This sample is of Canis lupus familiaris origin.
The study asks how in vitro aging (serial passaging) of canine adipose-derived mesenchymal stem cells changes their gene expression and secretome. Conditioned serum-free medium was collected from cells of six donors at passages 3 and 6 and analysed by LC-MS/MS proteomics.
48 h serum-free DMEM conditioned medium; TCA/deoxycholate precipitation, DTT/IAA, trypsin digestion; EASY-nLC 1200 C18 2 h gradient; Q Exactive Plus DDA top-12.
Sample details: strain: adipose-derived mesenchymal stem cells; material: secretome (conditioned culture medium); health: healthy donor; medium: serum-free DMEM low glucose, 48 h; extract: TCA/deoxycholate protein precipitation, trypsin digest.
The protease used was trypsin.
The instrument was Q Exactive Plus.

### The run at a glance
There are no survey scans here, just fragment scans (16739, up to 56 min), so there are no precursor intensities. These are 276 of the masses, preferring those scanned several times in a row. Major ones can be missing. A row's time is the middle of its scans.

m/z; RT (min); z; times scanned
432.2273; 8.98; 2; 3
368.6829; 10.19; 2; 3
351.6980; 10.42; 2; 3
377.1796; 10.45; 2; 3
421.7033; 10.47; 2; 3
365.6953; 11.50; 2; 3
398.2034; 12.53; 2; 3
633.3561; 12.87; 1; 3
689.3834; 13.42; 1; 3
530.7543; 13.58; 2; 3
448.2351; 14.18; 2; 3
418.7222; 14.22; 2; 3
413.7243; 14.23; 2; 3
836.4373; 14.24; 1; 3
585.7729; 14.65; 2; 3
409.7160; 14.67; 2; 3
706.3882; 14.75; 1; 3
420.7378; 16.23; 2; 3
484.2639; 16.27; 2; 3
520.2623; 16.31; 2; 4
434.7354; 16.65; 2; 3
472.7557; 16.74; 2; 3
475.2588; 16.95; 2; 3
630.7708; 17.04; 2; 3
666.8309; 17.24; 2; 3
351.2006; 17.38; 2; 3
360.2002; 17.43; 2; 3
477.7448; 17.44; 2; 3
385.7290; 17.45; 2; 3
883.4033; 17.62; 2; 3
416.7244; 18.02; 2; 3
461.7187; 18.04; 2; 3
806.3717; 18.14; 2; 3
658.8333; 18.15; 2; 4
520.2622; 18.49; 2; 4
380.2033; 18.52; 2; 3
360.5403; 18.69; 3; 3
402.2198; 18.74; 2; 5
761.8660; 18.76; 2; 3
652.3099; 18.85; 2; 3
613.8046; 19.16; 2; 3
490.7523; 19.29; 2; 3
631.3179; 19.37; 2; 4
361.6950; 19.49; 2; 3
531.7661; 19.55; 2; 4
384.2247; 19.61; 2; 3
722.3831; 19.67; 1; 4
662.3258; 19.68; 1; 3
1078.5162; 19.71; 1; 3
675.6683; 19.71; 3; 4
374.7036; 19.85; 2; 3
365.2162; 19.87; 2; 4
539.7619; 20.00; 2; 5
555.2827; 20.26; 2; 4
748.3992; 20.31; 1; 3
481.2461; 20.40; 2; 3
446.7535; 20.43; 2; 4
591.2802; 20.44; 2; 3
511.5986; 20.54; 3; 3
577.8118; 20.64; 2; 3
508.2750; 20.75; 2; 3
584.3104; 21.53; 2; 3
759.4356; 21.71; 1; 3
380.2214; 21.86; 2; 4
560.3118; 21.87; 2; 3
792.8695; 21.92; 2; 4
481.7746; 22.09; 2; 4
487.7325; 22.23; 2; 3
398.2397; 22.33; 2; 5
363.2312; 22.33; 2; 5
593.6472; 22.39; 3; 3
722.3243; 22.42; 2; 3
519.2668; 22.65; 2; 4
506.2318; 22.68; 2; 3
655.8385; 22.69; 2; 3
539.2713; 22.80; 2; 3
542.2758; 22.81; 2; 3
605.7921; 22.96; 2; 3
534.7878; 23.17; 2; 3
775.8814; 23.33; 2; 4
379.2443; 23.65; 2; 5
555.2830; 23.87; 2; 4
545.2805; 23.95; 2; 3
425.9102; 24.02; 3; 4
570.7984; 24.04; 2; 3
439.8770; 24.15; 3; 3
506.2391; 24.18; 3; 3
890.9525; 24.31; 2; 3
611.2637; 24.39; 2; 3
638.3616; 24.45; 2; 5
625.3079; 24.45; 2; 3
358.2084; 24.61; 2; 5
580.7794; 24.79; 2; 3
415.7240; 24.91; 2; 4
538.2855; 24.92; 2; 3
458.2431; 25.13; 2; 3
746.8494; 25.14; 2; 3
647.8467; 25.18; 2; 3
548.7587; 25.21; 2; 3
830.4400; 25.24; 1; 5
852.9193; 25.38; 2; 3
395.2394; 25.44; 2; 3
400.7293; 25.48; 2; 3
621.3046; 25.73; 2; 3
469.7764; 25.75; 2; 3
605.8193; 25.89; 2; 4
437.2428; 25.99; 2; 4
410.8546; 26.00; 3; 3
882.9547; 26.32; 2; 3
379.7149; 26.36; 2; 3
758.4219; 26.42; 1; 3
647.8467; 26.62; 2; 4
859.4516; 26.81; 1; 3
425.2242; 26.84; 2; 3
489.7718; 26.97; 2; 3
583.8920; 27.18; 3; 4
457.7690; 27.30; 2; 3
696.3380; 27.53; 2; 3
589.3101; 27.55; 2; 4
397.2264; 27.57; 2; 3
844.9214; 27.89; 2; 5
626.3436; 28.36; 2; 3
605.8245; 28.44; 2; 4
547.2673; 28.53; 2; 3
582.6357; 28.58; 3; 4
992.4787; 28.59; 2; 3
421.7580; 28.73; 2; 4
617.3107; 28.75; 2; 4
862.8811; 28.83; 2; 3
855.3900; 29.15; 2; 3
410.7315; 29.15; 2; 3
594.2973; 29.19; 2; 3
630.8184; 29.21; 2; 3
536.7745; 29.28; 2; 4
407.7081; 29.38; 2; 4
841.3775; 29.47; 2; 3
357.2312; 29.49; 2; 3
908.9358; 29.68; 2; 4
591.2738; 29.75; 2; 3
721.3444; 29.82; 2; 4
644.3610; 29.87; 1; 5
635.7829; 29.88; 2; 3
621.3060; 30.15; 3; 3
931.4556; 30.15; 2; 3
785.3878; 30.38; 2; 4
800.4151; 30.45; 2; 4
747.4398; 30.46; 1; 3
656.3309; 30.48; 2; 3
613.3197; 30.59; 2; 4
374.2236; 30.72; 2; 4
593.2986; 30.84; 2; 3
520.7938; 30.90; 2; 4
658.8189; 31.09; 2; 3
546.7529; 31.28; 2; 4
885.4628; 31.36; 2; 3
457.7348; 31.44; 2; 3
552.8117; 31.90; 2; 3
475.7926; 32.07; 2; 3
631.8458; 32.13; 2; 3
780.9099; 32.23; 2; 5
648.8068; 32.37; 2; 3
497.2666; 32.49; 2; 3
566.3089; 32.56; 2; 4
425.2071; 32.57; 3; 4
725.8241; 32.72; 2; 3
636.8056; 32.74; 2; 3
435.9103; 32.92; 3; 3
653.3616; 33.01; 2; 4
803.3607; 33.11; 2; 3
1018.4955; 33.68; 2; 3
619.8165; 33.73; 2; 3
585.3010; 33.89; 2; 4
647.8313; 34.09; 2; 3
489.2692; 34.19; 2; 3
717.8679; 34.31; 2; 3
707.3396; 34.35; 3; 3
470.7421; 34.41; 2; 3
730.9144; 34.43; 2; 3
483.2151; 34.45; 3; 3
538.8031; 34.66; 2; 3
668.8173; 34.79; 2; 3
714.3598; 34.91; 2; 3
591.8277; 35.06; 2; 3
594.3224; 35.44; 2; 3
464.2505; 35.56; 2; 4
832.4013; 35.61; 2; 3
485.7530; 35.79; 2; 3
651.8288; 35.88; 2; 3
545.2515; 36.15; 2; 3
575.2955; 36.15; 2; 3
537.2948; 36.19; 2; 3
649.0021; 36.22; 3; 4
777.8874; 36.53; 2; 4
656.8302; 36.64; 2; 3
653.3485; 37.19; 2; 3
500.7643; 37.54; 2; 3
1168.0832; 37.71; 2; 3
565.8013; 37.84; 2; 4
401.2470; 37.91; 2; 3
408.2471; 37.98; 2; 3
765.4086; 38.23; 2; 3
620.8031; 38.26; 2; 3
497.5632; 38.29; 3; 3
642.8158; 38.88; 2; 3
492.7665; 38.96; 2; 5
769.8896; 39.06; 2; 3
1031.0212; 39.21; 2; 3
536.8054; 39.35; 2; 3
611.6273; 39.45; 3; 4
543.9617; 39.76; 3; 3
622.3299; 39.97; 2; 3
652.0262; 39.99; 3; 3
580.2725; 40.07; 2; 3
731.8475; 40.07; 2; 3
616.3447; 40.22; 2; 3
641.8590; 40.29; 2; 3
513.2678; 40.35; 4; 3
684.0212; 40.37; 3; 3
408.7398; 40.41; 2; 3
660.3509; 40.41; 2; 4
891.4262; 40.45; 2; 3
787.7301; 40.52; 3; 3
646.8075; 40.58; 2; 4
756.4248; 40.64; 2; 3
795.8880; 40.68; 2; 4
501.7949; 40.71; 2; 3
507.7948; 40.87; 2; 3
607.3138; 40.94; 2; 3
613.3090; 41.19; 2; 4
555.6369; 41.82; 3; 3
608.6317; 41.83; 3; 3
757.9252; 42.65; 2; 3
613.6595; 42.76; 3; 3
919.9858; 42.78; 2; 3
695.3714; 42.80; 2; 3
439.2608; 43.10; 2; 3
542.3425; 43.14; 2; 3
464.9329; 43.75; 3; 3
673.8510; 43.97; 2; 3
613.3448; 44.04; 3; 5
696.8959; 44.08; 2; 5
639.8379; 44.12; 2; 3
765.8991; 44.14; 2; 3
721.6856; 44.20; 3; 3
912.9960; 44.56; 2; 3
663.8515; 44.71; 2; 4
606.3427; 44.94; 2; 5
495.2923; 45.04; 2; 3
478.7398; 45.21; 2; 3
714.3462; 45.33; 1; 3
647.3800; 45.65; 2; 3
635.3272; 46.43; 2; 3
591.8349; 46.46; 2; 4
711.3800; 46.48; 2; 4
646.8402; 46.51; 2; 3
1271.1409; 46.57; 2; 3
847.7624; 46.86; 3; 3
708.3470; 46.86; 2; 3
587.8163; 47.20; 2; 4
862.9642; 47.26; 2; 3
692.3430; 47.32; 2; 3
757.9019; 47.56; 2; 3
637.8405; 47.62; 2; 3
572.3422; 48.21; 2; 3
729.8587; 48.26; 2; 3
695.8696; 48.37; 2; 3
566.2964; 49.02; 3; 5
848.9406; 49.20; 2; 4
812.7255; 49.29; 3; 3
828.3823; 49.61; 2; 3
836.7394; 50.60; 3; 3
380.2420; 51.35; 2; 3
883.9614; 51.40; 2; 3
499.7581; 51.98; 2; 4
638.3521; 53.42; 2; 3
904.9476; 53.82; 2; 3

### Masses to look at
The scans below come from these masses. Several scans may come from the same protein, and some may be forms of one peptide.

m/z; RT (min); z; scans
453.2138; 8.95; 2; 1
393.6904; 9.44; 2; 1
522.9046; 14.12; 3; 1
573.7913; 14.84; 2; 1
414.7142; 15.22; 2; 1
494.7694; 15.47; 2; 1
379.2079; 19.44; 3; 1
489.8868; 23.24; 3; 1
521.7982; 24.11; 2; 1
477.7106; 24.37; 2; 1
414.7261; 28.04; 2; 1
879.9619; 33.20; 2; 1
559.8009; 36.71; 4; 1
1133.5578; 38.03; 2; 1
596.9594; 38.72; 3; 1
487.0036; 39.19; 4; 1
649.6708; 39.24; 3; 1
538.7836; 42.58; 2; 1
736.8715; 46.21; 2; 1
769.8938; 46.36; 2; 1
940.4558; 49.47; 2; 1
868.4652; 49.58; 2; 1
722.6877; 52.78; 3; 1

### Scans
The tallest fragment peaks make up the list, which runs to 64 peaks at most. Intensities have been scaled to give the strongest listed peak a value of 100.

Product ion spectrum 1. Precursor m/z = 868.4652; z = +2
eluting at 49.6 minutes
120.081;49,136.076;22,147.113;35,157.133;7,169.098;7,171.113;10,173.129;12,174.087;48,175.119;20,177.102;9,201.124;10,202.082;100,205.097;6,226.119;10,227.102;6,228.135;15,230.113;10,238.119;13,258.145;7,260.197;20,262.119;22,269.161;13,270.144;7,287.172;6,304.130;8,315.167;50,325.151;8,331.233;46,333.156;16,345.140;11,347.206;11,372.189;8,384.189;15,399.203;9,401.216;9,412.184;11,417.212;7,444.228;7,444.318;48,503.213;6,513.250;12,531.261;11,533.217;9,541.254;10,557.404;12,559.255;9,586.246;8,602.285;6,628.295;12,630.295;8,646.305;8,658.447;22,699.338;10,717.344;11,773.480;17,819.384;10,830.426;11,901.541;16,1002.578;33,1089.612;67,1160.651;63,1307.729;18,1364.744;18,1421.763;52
Peak assignments: F immonium = 120.081, y1 = 147.113, internal LG = 171.113, internal SL-CO = 173.129, a2 = 174.087, internal GF-CO = 177.102, internal SL = 201.124, b2 = 202.082, internal GF = 205.097, internal LGG = 228.135, internal TQ = 230.113, internal SLG = 258.145, y2 = 260.197, internal GGF = 262.119, a3 = 287.172, b3 = 315.167, y3 = 331.233, internal GGFA = 333.156, internal TQD = 345.140, b4 = 372.189, b5-NH3 = 412.184, y4 = 444.318, y5 = 557.404, b6-NH3 = 559.255, b7-NH3 = 630.295, y6 = 658.447, y7 = 773.480, y8 = 901.541, y9 = 1002.578, y10 = 1089.612, y11 = 1160.651, y12 = 1307.729, y13 = 1364.744, y14 = 1421.763
Sequence: NSLGGFASTQDTIIALK
Certainty: firm
Could also be: none
Source protein: CD109 antigen (CD109, A0A5F4D8V4)

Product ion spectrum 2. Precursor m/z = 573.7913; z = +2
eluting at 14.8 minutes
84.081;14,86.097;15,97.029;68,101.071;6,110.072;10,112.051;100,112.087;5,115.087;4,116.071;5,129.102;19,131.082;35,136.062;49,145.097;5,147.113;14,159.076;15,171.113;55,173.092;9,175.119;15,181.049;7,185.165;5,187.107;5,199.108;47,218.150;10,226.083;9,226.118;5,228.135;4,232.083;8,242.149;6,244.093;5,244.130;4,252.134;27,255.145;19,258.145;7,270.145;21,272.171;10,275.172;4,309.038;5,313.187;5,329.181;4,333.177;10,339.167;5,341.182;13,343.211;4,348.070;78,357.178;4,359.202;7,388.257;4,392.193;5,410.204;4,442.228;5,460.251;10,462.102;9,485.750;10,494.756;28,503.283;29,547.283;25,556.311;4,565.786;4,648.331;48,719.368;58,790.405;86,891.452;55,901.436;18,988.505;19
Peak assignments: R-NH3 immonium = 112.087, a2 = 131.082, b2 = 159.076, y1 = 175.119, internal TAA-H2O = 226.118, a3 = 228.135, internal TAA = 244.130, internal APT-H2O = 252.134, y2-NH3 = 255.145, internal APT = 270.145, y2 = 272.171, a4 = 329.181, b4-H2O = 339.167, internal APTA = 341.182, b4 = 357.178, y3 = 359.202, b5-H2O = 410.204, internal PTAAT = 442.228, y4 = 460.251, y10-H2O++ = 485.750, y10++ = 494.756, y5 = 547.283, y6 = 648.331, y7 = 719.368, y8 = 790.405, y9 = 891.452, y10 = 988.505
Sequence: SAPTAATSTSPR
Certainty: firm
Could also be: none
Source protein: Jupiter microtubule associated homolog 2 (JPT2, A0A8C0PY96)

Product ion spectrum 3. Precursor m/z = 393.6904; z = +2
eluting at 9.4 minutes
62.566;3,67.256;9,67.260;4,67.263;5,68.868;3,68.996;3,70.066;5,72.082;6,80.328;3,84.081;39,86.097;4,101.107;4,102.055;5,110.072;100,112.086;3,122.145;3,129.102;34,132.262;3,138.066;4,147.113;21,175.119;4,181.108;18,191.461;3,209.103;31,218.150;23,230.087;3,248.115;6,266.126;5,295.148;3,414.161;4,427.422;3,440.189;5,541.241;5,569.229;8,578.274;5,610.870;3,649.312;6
Peak assignments: K-NH3 immonium = 84.081, K immonium = 101.107, E immonium = 102.055, H immonium = 110.072, y1-H2O = 129.102, y1 = 147.113, a2 = 181.108, b2 = 209.103, y2 = 218.150, b3-H2O = 248.115, b3 = 266.126, b5 = 440.189, b6 = 569.229, y6 = 578.274, y7 = 649.312
Sequence: HAGSSEAK
Certainty: firm
Could also be: none
Source protein: Pyrroline-5-carboxylate reductase (A0A8C0PH16)

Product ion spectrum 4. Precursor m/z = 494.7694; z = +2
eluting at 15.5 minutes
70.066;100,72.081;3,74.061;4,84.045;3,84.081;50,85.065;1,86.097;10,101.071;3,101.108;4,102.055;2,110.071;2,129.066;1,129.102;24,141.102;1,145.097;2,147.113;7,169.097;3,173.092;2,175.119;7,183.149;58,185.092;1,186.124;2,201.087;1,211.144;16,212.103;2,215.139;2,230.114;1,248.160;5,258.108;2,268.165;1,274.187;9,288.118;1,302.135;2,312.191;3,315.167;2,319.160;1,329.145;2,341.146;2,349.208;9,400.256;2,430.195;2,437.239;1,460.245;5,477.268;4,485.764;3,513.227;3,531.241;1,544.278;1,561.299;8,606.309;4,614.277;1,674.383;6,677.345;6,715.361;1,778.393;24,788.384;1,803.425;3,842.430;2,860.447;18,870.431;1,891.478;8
Peak assignments: -
Sequence: no peptide assigned

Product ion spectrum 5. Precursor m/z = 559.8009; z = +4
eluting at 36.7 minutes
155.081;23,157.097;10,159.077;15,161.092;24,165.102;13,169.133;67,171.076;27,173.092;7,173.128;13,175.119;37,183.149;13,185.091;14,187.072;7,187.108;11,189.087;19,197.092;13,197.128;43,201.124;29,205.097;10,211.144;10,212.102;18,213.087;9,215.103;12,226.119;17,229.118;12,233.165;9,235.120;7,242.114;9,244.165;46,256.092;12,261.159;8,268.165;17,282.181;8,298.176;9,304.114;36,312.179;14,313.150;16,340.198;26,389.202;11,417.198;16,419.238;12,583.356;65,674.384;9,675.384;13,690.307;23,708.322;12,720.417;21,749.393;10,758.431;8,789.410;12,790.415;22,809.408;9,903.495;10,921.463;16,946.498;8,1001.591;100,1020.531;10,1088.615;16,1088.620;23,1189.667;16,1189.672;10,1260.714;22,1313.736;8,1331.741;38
Peak assignments: internal AT-H2O = 155.081, internal SP-CO = 157.097, a2 = 161.092, internal PV-CO = 169.133, b2-H2O = 171.076, internal AT = 173.092, internal PL-CO = 183.149, internal SP = 185.091, b2 = 189.087, internal PV = 197.128, internal DI-CO = 201.124, internal FG = 205.097, internal PL = 211.144, internal PN = 212.102, internal DI = 229.118, internal IF-CO = 233.165, internal HP = 235.120, internal GSP = 242.114, y2 = 244.165, internal IF = 261.159, internal PVA = 268.165, internal PLA = 282.181, internal SPL = 298.176, b3 = 304.114, internal PNK = 340.198, a4 = 389.202, b4 = 417.198, internal PLAH = 419.238, y5 = 583.356, b7-H2O = 690.307, b7 = 708.322, y6 = 720.417, y9 = 1001.591, y10 = 1088.620, y11 = 1189.667, y12 = 1260.714, y13-H2O = 1313.736, y13 = 1331.741
Sequence: TSDIFGSPVAATSPLAHPNKPK as its M+1 isotope
Certainty: firm
Could also be: none
Source protein: Jupiter microtubule associated homolog 2 (JPT2, A0A8C0PY96)

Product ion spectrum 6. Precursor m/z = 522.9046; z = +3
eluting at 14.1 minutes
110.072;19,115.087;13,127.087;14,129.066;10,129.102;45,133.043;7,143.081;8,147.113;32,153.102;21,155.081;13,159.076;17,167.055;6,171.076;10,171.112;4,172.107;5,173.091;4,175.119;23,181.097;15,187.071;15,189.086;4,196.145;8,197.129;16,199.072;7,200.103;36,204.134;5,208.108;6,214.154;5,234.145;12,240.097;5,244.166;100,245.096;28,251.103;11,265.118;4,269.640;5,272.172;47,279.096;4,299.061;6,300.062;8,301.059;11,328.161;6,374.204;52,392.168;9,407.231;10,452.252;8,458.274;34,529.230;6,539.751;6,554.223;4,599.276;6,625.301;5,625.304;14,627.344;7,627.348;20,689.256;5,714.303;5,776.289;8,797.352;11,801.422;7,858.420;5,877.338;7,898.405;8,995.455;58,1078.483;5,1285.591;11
Peak assignments: H immonium = 110.072, a2 = 172.107, y1 = 175.119, b2 = 200.103, y4++ = 269.640, y2 = 272.172, b3 = 328.161, y5 = 625.304, y7 = 797.352, y8 = 898.405, y9 = 995.455
Sequence: AQQPM(ox)PTGDSHEPR
Certainty: firm
Could also be: none
Source protein: Jupiter microtubule associated homolog 2 (JPT2, A0A8C0PY96)

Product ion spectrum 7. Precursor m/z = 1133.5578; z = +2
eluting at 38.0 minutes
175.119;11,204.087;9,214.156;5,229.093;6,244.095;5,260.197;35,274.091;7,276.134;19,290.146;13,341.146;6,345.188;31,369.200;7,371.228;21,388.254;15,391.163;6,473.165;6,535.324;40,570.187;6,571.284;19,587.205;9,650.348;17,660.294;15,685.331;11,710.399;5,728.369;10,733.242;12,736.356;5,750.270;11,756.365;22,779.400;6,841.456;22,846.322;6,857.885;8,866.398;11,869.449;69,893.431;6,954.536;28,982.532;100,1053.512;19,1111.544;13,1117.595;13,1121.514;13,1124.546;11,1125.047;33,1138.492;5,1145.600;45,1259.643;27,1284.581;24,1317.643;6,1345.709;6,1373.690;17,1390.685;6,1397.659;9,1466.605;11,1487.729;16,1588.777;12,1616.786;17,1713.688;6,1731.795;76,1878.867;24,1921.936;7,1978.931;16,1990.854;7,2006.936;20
Peak assignments: internal NN = 229.093, internal EN = 244.095, y2 = 260.197, internal FQ = 276.134, internal PEN = 341.146, b3 = 345.188, y3-NH3 = 371.228, y3 = 388.254, internal DFQ = 391.163, internal NNED = 473.165, y4 = 535.324, b5 = 571.284, y5 = 650.348, b6 = 685.331, a7 = 728.369, b7 = 756.365, y6 = 779.400, a8 = 841.456, b15-NH3++ = 857.885, b15++ = 866.398, b8 = 869.449, y7 = 893.431, a9 = 954.536, b9 = 982.532, a10 = 1117.595, y9 = 1121.514, precursor-H2O++ = 1124.546, precursor-NH3++ = 1125.047, b10 = 1145.600, b11 = 1259.643, y10 = 1284.581, b12 = 1373.690, y11 = 1397.659, b13 = 1487.729, a14 = 1588.777, b14 = 1616.786, b15 = 1731.795, b16 = 1878.867, y16 = 1921.936, a17 = 1978.931, b17 = 2006.936
Sequence: TSRPENAIIYNNNEDFQIK
Certainty: firm
Could also be: none
Source protein: Transketolase (TKT, A0A8I3Q4Y1)

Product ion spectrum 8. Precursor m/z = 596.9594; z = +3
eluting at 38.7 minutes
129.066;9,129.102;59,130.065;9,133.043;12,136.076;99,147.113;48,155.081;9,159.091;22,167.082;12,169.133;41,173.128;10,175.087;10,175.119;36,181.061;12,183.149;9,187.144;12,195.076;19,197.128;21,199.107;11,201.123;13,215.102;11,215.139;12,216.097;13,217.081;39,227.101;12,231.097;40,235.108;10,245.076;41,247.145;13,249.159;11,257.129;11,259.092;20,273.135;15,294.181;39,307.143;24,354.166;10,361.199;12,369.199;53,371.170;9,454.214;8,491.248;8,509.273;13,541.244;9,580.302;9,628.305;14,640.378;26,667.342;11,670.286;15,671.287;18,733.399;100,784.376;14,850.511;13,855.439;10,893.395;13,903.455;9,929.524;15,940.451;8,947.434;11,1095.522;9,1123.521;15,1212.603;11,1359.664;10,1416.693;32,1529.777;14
Peak assignments: y1-H2O = 129.102, Y immonium = 136.076, y1 = 147.113, a2 = 231.097, b2 = 259.092, y2 = 294.181, b3-H2O = 354.166, internal GFR = 361.199, y4 = 509.273, y6 = 667.342, b8-H2O = 940.451, y10 = 1212.603, y11 = 1359.664, y12 = 1416.693, y13 = 1529.777
Sequence: EELGFRPEYSASQFK as its M+1 isotope
Certainty: firm
Could also be: none
Source protein: Poly [ADP-ribose] polymerase (A0A8C0RCY1)

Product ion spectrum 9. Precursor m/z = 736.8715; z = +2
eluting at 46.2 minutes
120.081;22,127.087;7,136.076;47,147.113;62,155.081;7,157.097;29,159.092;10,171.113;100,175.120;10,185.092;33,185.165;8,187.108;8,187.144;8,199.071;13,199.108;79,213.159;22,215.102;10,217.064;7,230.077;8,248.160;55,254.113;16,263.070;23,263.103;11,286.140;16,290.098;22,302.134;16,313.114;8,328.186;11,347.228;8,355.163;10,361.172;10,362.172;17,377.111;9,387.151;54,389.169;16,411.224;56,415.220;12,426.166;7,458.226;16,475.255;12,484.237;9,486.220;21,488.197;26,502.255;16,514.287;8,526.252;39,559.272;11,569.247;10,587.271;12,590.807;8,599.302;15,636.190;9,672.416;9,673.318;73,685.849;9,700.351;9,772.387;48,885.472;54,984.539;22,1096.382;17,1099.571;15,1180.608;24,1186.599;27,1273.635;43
Peak assignments: -
Sequence: no confident match

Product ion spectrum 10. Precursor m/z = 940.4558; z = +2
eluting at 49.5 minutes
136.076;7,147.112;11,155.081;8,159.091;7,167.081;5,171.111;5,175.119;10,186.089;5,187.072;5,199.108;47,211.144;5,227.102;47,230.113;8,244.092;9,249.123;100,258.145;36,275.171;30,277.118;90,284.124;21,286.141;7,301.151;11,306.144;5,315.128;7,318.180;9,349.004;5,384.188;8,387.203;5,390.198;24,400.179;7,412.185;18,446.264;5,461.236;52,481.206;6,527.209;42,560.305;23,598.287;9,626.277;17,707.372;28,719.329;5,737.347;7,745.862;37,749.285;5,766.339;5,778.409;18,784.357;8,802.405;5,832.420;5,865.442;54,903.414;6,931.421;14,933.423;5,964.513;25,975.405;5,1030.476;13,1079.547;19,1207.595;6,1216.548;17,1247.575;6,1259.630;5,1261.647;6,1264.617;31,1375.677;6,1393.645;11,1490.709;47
Peak assignments: y1 = 147.112, internal VA = 171.111, internal GQ = 186.089, internal EG = 187.072, internal PE-CO = 199.108, internal LP = 211.144, internal PE = 227.102, internal QD = 244.092, a2 = 249.123, y2-NH3 = 258.145, y2 = 275.171, b2 = 277.118, internal PEG = 284.124, internal VAD = 286.141, internal SAF = 306.144, internal EGQ = 315.128, internal AFV = 318.180, b3 = 390.198, internal PEGQ = 412.185, y4 = 461.236, internal PEGQD = 527.209, y5 = 560.305, b5-H2O = 598.287, internal PEGQDV = 626.277, y6 = 707.372, y14-NH3++ = 737.347, y14++ = 745.862, y7 = 778.409, b7-NH3 = 784.357, y15++ = 802.405, y8 = 865.442, y9 = 964.513, y11 = 1207.595, y12 = 1264.617, b14 = 1490.709
Sequence: EFLPEGQDVSAFVADQK
Certainty: firm
Could also be: none
Source protein: Eukaryotic translation initiation factor 4 gamma 1 (EIF4G1, A0A8C0TV87)

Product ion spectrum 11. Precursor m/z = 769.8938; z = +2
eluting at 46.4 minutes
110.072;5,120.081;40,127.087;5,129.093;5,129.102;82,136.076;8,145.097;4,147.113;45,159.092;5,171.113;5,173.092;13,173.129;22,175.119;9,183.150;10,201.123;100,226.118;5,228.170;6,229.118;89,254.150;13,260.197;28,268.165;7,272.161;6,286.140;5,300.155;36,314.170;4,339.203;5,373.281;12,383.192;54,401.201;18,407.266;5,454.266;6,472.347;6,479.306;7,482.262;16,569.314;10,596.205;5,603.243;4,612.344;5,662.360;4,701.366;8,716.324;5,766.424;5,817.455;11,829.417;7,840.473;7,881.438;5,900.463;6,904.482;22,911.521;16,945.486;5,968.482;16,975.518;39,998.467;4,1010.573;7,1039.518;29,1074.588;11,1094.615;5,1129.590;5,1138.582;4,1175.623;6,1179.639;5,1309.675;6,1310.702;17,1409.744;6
Peak assignments: y1-H2O = 129.102, internal AT-CO = 145.097, y1 = 147.113, internal VA = 171.113, internal AT = 173.092, a2 = 201.123, b2 = 229.118, y2 = 260.197, a3 = 272.161, b3 = 300.155, y3 = 373.281, b4-H2O = 383.192, b4 = 401.201, y4 = 472.347, b5-H2O = 482.262, y6 = 766.424, y7 = 881.438, y8-CH4SO = 904.482, y8 = 968.482, y9-CH4SO = 975.518, y9 = 1039.518, y10-CH4SO = 1074.588, y10 = 1138.582
Sequence: DLATVASDM(ox)M(ox)VLLK
Certainty: firm
Could also be: none
Source protein: Carboxypeptidase (SCPEP1, A0A8C0MW29)

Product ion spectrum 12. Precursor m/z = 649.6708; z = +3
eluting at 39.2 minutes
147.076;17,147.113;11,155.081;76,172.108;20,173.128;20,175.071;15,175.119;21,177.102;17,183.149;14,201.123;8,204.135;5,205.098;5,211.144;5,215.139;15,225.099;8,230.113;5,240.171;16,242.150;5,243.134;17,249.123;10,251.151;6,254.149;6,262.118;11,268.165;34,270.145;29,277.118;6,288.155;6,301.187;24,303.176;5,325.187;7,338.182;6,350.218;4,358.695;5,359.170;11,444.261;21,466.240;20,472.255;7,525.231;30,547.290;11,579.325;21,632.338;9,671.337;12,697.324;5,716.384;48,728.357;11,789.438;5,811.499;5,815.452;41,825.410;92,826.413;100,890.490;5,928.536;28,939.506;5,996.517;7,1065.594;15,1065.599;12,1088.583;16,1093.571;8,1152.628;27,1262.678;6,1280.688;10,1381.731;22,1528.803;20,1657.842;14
Peak assignments: a2 = 147.076, b2 = 175.071, y1 = 175.119, b3-H2O = 270.145, b3 = 288.155, y2 = 303.176, internal SHL = 338.182, internal HLV = 350.218, y5++ = 358.695, y3 = 466.240, y4 = 579.325, y10-NH3++ = 632.338, y5 = 716.384, y6 = 815.452, y7 = 928.536, y8 = 1065.594, y9 = 1152.628, y10-H2O = 1262.678, y10 = 1280.688, y11 = 1381.731, y12 = 1528.803, y13 = 1657.842
Sequence: SSLEFTQSHLVHLYQR as its M+2 isotope
Certainty: firm
Could also be: none
Source protein: Carboxypeptidase (SCPEP1, A0A8C0MW29)

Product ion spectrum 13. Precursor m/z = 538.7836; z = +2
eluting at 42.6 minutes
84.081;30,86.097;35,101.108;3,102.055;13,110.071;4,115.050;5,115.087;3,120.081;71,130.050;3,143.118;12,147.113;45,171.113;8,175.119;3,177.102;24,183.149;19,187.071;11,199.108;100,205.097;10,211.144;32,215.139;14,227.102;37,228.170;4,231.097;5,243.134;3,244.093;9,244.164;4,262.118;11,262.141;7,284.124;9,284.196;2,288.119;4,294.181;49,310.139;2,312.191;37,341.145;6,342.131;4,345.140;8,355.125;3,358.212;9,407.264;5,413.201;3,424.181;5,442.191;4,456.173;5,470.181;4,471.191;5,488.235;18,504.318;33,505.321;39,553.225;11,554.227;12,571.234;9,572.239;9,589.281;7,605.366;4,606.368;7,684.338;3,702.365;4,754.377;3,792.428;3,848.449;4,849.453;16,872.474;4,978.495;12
Peak assignments: K-NH3 immonium = 84.081, L/I immonium = 86.097, K immonium = 101.108, E immonium = 102.055, F immonium = 120.081, y1 = 147.113, a2 = 177.102, b2 = 205.097, b3 = 262.118, y2 = 262.141, internal GLL = 284.196, internal LTP-H2O = 294.181, internal LTP = 312.191, internal PED = 342.131, y4 = 488.235, y5 = 589.281, y6 = 702.365, y8 = 872.474
Sequence: GFGLLTPEDK
Certainty: firm
Could also be: none
Source protein: Poly [ADP-ribose] polymerase (A0A8C0RCY1)

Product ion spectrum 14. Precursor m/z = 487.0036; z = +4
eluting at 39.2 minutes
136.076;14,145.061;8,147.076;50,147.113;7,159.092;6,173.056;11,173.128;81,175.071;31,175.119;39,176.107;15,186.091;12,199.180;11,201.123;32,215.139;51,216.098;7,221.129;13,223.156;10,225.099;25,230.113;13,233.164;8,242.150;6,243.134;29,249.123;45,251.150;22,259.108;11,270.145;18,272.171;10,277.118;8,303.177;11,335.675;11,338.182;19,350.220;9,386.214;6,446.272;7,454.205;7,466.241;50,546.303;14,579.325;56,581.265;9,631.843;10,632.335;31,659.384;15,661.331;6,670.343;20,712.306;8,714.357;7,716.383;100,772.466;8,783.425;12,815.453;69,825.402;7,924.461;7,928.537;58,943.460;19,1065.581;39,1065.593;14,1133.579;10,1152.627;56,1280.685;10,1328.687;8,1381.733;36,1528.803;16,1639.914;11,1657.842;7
Peak assignments: Y immonium = 136.076, a2 = 147.076, internal SL-CO = 173.128, b2 = 175.071, y1 = 175.119, internal SL = 201.123, internal LE-CO = 215.139, internal QS = 216.098, internal FT-CO = 221.129, internal HL-CO = 223.156, internal SH = 225.099, internal TQ = 230.113, internal LE = 243.134, internal FT = 249.123, internal HL = 251.150, internal EF-H2O = 259.108, b3-H2O = 270.145, internal EF = 277.118, y2 = 303.177, internal SHL = 338.182, internal HLV = 350.220, internal TQSH = 454.205, y3 = 466.241, y4 = 579.325, y10-H2O++ = 631.843, y10-NH3++ = 632.335, y5 = 716.383, y6 = 815.453, y7 = 928.537, y8 = 1065.593, y9 = 1152.627, y10 = 1280.685, y11 = 1381.733, y12 = 1528.803, y13 = 1657.842
Sequence: SSLEFTQSHLVHLYQR
Certainty: firm
Could also be: none
Source protein: Carboxypeptidase (SCPEP1, A0A8C0MW29)

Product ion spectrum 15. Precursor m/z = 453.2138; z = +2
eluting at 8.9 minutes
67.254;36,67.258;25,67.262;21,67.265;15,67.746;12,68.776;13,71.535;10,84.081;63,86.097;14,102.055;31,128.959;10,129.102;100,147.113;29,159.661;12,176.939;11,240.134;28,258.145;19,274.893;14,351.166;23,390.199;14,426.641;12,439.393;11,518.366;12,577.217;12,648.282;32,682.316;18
Peak assignments: K-NH3 immonium = 84.081, a1 = 102.055, y1-H2O = 129.102, y1 = 147.113, b2-H2O = 240.134, b2 = 258.145, y3 = 390.199, y5 = 648.282
Sequence: EKEENEK
Certainty: tentative
Could also be: KEEEGEGK (speculative)
More than one peptide fits the precursor and some of the fragments.

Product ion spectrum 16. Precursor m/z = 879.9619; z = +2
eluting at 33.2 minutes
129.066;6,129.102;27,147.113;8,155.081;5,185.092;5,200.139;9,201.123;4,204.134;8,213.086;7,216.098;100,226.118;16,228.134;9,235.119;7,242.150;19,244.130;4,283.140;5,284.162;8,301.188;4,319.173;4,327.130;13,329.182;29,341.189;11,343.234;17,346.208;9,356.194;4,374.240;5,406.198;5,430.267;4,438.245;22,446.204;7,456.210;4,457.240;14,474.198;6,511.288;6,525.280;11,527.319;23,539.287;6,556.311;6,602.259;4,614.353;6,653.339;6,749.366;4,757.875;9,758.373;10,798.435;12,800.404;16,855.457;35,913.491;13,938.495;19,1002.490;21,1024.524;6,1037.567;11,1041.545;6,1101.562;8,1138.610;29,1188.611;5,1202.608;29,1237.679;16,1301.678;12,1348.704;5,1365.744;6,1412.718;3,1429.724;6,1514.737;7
Peak assignments: y1-H2O = 129.102, y1 = 147.113, internal GP = 155.081, internal PS = 185.092, internal NI-CO = 200.139, internal VT = 201.123, b2 = 216.098, internal NI = 228.134, internal IQ = 242.150, internal SPV = 284.162, a3 = 301.188, b3 = 329.182, y3 = 343.234, internal NIQ = 356.194, y4 = 430.267, internal PSSPS = 456.210, b4 = 457.240, y5 = 527.319, b5-NH3 = 539.287, b5 = 556.311, y6 = 614.353, y8 = 798.435, y9 = 855.457, y10-CH4SO = 938.495, y10 = 1002.490, y11-CH4SO = 1037.567, y11 = 1101.562, y12-CH4SO = 1138.610, y12 = 1202.608, y13-CH4SO = 1237.679, y13 = 1301.678, y14-CH4SO = 1365.744, y14-NH3 = 1412.718, y14 = 1429.724
Sequence: TNIQVTVM(ox)GPSSPSPVK as its M+1 isotope
Certainty: firm
Could also be: none
Source protein: CD109 antigen (CD109, A0A5F4D8V4)

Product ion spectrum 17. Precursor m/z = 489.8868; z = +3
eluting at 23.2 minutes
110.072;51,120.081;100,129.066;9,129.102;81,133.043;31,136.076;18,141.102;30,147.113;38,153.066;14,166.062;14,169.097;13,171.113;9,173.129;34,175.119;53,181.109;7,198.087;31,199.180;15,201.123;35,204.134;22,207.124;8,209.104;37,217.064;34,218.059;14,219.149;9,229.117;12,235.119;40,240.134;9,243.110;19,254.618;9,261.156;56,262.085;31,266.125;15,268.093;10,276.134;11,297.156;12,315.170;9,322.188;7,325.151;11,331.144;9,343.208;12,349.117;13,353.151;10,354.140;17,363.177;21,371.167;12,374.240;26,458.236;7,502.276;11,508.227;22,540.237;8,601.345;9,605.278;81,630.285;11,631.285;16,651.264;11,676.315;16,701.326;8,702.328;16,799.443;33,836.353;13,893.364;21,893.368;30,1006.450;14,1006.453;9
Peak assignments: -
Sequence: unidentified

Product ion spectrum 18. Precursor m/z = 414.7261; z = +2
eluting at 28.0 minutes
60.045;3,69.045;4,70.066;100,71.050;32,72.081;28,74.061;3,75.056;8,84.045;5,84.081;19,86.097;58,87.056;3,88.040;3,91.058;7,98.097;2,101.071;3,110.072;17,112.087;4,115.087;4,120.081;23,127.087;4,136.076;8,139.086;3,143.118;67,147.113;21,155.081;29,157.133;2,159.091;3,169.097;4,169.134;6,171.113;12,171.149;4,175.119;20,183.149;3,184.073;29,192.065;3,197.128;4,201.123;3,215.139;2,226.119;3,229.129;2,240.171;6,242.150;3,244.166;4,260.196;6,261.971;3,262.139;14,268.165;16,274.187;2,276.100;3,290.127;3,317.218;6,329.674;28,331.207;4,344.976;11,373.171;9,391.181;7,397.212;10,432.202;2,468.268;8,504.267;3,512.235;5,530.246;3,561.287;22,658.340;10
Peak assignments: P immonium = 70.066, E-H2O immonium = 84.045, K-NH3 immonium = 84.081, L/I immonium = 86.097, D immonium = 88.040, internal PG-CO = 127.087, a2 = 143.118, y1 = 147.113, internal PG = 155.081, b2 = 171.113, a3 = 240.171, y2 = 262.139, b3 = 268.165, y6++ = 329.674, y3-H2O = 373.171, y3 = 391.181, y4 = 504.267, internal PGIED = 512.235, y5 = 561.287, y6 = 658.340
Sequence: GIPGIEDK
Certainty: firm
Could also be: none
Source protein: Transketolase (TKT, A0A8I3Q4Y1)

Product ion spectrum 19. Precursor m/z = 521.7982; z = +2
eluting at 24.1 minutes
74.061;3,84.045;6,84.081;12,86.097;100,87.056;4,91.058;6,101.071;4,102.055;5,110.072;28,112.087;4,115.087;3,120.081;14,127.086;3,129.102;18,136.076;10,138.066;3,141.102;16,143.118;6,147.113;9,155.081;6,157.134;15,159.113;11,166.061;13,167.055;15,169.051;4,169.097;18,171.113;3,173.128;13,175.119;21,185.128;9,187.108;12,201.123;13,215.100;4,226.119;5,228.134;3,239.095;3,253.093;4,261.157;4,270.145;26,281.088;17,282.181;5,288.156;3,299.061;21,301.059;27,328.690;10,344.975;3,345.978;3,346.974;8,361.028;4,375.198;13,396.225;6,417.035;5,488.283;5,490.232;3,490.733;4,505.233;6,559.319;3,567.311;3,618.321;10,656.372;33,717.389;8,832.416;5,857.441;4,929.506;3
Peak assignments: K-NH3 immonium = 84.081, L/I immonium = 86.097, N immonium = 87.056, y1-H2O = 129.102, y1 = 147.113, a2 = 173.128, b2 = 201.123, y2 = 261.157, b3-H2O = 270.145, internal PAI = 282.181, b3 = 288.156, y6++ = 328.690, y3 = 375.198, internal PAIN = 396.225, y4 = 488.283, y5 = 559.319, y6 = 656.372, y9 = 929.506
Sequence: ISSVPAINNK
Certainty: firm
Could also be: none
Source protein: LRRNT domain-containing protein (A0A8C0SEK8)

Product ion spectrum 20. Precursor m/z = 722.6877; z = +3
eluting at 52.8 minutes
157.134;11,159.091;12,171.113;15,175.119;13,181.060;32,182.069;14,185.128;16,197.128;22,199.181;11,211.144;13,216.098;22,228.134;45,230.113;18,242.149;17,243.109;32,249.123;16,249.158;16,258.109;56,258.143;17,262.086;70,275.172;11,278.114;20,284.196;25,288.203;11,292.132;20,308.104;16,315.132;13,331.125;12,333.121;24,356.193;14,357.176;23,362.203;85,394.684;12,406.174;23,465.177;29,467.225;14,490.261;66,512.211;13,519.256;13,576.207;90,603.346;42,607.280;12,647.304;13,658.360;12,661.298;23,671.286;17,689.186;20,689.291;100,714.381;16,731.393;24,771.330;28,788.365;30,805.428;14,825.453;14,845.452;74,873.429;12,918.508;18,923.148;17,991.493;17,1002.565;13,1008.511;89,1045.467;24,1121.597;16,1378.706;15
Peak assignments: internal QS = 216.098, internal VQ = 228.134, internal QE-CO = 230.113, internal QI = 242.149, internal NQ = 243.109, internal QE = 258.109, y2-NH3 = 258.143, b2 = 262.086, y2 = 275.172, internal YN = 278.114, internal ADQ = 315.132, b3 = 333.121, internal NQI = 356.193, internal DQI = 357.176, y3 = 362.203, internal YNQ = 406.174, y4 = 490.261, b5-CH4SO = 512.211, internal IYNQ = 519.256, b5 = 576.207, y5 = 603.346, a6 = 661.298, b6-H2O = 671.286, b6 = 689.291, y6-NH3 = 714.381, b7-NH3 = 771.330, b7 = 788.365, y7 = 845.452, y8-NH3 = 991.493, y8 = 1008.511, b9 = 1045.467, y9 = 1121.597, y11 = 1378.706
Sequence: NM(ox)ADQIVQEIYNQIQSQK
Certainty: firm
Could also be: none
Source protein: Transketolase (TKT, A0A8I3Q4Y1)

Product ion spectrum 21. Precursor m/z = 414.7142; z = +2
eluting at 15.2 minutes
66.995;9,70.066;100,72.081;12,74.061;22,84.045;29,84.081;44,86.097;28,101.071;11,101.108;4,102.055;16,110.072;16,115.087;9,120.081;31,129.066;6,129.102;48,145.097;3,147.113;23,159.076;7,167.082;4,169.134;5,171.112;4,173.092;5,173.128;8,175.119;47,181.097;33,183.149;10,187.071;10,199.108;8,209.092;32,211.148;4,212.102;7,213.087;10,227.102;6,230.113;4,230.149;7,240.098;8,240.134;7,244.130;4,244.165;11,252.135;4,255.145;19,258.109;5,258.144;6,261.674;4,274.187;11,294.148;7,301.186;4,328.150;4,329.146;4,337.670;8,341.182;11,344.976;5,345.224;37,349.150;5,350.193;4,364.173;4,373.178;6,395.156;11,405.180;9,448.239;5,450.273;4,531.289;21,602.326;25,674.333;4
Peak assignments: P immonium = 70.066, V immonium = 72.081, E-H2O immonium = 84.045, a1 = 102.055, y1 = 175.119, a2 = 199.108, b2-H2O = 209.092, b2 = 227.102, internal ADA = 258.109, y2 = 274.187, internal ADAA = 329.146, y3 = 345.224, y7++ = 350.193, b4-H2O = 395.156, y5 = 531.289, y6 = 602.326
Sequence: EPADAAVR
Certainty: firm
Could also be: none
Source protein: alpha-1,2-Mannosidase (MAN1A1, A0A8C0N380)

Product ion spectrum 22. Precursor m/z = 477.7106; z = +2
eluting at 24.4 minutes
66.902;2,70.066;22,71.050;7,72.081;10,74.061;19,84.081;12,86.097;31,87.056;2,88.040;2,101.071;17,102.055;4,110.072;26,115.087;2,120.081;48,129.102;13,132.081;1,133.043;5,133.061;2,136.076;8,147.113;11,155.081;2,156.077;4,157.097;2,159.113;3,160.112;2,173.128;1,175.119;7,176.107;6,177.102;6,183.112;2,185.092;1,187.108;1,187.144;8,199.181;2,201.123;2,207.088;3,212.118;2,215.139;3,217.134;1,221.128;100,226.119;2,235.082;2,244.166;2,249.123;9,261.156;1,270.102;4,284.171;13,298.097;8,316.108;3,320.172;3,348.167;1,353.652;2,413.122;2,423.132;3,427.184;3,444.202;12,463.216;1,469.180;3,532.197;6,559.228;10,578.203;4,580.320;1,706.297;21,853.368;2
Peak assignments: a1 = 74.061, K-NH3 immonium = 84.081, D immonium = 88.040, H immonium = 110.072, F immonium = 120.081, y1-H2O = 129.102, C(cam) immonium = 133.043, y1 = 147.113, a2 = 221.128, b2 = 249.123, internal C(cam)H-CO = 270.102, y2 = 284.171, internal C(cam)H = 298.097, y5++ = 353.652, internal DC(cam)H = 413.122, internal FDC(cam) = 423.132, y6++ = 427.184, y3 = 444.202, y4 = 559.228, y5 = 706.297, y6 = 853.368
Sequence: TFFDC(cam)HK
Certainty: firm
Could also be: none
Source protein: Carboxypeptidase (SCPEP1, A0A8C0MW29)

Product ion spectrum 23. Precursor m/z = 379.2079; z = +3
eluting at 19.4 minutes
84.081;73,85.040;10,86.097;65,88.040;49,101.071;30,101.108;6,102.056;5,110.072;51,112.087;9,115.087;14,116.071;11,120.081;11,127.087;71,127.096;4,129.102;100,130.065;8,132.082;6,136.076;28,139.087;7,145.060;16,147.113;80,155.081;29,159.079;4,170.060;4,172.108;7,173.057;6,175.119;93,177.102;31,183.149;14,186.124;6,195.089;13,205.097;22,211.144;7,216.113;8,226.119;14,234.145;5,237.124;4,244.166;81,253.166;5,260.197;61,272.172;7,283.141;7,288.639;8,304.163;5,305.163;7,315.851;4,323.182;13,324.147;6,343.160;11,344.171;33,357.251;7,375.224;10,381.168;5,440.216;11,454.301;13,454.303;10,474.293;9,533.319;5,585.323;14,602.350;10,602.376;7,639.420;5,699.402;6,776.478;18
Peak assignments: K-NH3 immonium = 84.081, L/I immonium = 86.097, a1 = 88.040, K immonium = 101.108, H immonium = 110.072, y1-H2O = 129.102, a2 = 145.060, y1 = 147.113, b2 = 173.057, y2 = 244.166, internal HGK = 323.182, y3 = 357.251, b7-NH3++ = 381.168, y4 = 454.301, y6 = 639.420, y7 = 776.478
Sequence: DGWHGKPLPK as its M+1 isotope
Certainty: firm
Could also be: none
Source protein: Transketolase (TKT, A0A8I3Q4Y1)

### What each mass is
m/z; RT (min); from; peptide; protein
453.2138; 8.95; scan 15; EKEENEK (uncertain); -
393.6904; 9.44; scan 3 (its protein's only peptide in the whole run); HAGSSEAK; Pyrroline-5-carboxylate reductase (A0A8C0PH16) (rests on one peptide)
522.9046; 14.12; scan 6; AQQPM(ox)PTGDSHEPR; JPT2
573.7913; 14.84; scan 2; SAPTAATSTSPR; JPT2
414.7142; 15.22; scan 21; EPADAAVR; MAN1A1
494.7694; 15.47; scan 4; unknown; -
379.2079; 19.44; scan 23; DGWHGKPLPK as its M+1 isotope; TKT
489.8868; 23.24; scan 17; unknown; -
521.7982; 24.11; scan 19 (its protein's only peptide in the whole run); ISSVPAINNK; LRRNT domain-containing protein (A0A8C0SEK8) (rests on one peptide)
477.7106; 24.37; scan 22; TFFDC(cam)HK; SCPEP1
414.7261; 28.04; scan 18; GIPGIEDK; TKT
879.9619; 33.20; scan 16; TNIQVTVM(ox)GPSSPSPVK as its M+1 isotope; CD109
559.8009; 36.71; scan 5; TSDIFGSPVAATSPLAHPNKPK as its M+1 isotope; JPT2
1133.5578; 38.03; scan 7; TSRPENAIIYNNNEDFQIK; TKT
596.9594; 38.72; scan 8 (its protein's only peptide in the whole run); EELGFRPEYSASQFK as its M+1 isotope; Poly [ADP-ribose] polymerase (A0A8C0RCY1) (rests on one peptide)
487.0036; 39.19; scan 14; SSLEFTQSHLVHLYQR; SCPEP1
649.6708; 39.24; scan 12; SSLEFTQSHLVHLYQR as its M+2 isotope; SCPEP1
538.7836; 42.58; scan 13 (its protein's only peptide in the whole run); GFGLLTPEDK; Poly [ADP-ribose] polymerase (A0A8C0RCY1) (rests on one peptide)
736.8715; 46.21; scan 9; unknown; -
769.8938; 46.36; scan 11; DLATVASDM(ox)M(ox)VLLK; SCPEP1
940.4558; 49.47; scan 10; EFLPEGQDVSAFVADQK; EIF4G1
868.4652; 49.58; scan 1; NSLGGFASTQDTIIALK; CD109
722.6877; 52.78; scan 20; NM(ox)ADQIVQEIYNQIQSQK; TKT

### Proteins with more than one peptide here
- Scans 1 and 16: 2 peptides of CD109 antigen (CD109, A0A5F4D8V4). These scans cover residues 1305-1321 and 1335-1351 of its 1577 residues.
- Scans 2, 5 and 6: 3 peptides of Jupiter microtubule associated homolog 2 (JPT2, A0A8C0PY96). These scans cover residues 91-112, 125-136 and 151-164 of its 188 residues.
- Scans 7, 18, 20 and 23: 4 peptides of Transketolase (TKT, A0A8I3Q4Y1). These scans cover residues 299-334 and 524-542 of its 675 residues.
- Scans 8 and 13: 2 peptides of Poly [ADP-ribose] polymerase (A0A8C0RCY1). These scans cover residues 241-265 of its 1087 residues.
- Scans 11, 12, 14 and 22: 3 peptides of Carboxypeptidase (SCPEP1, A0A8C0MW29). These scans cover residues 131-151 and 281-296 of its 449 residues.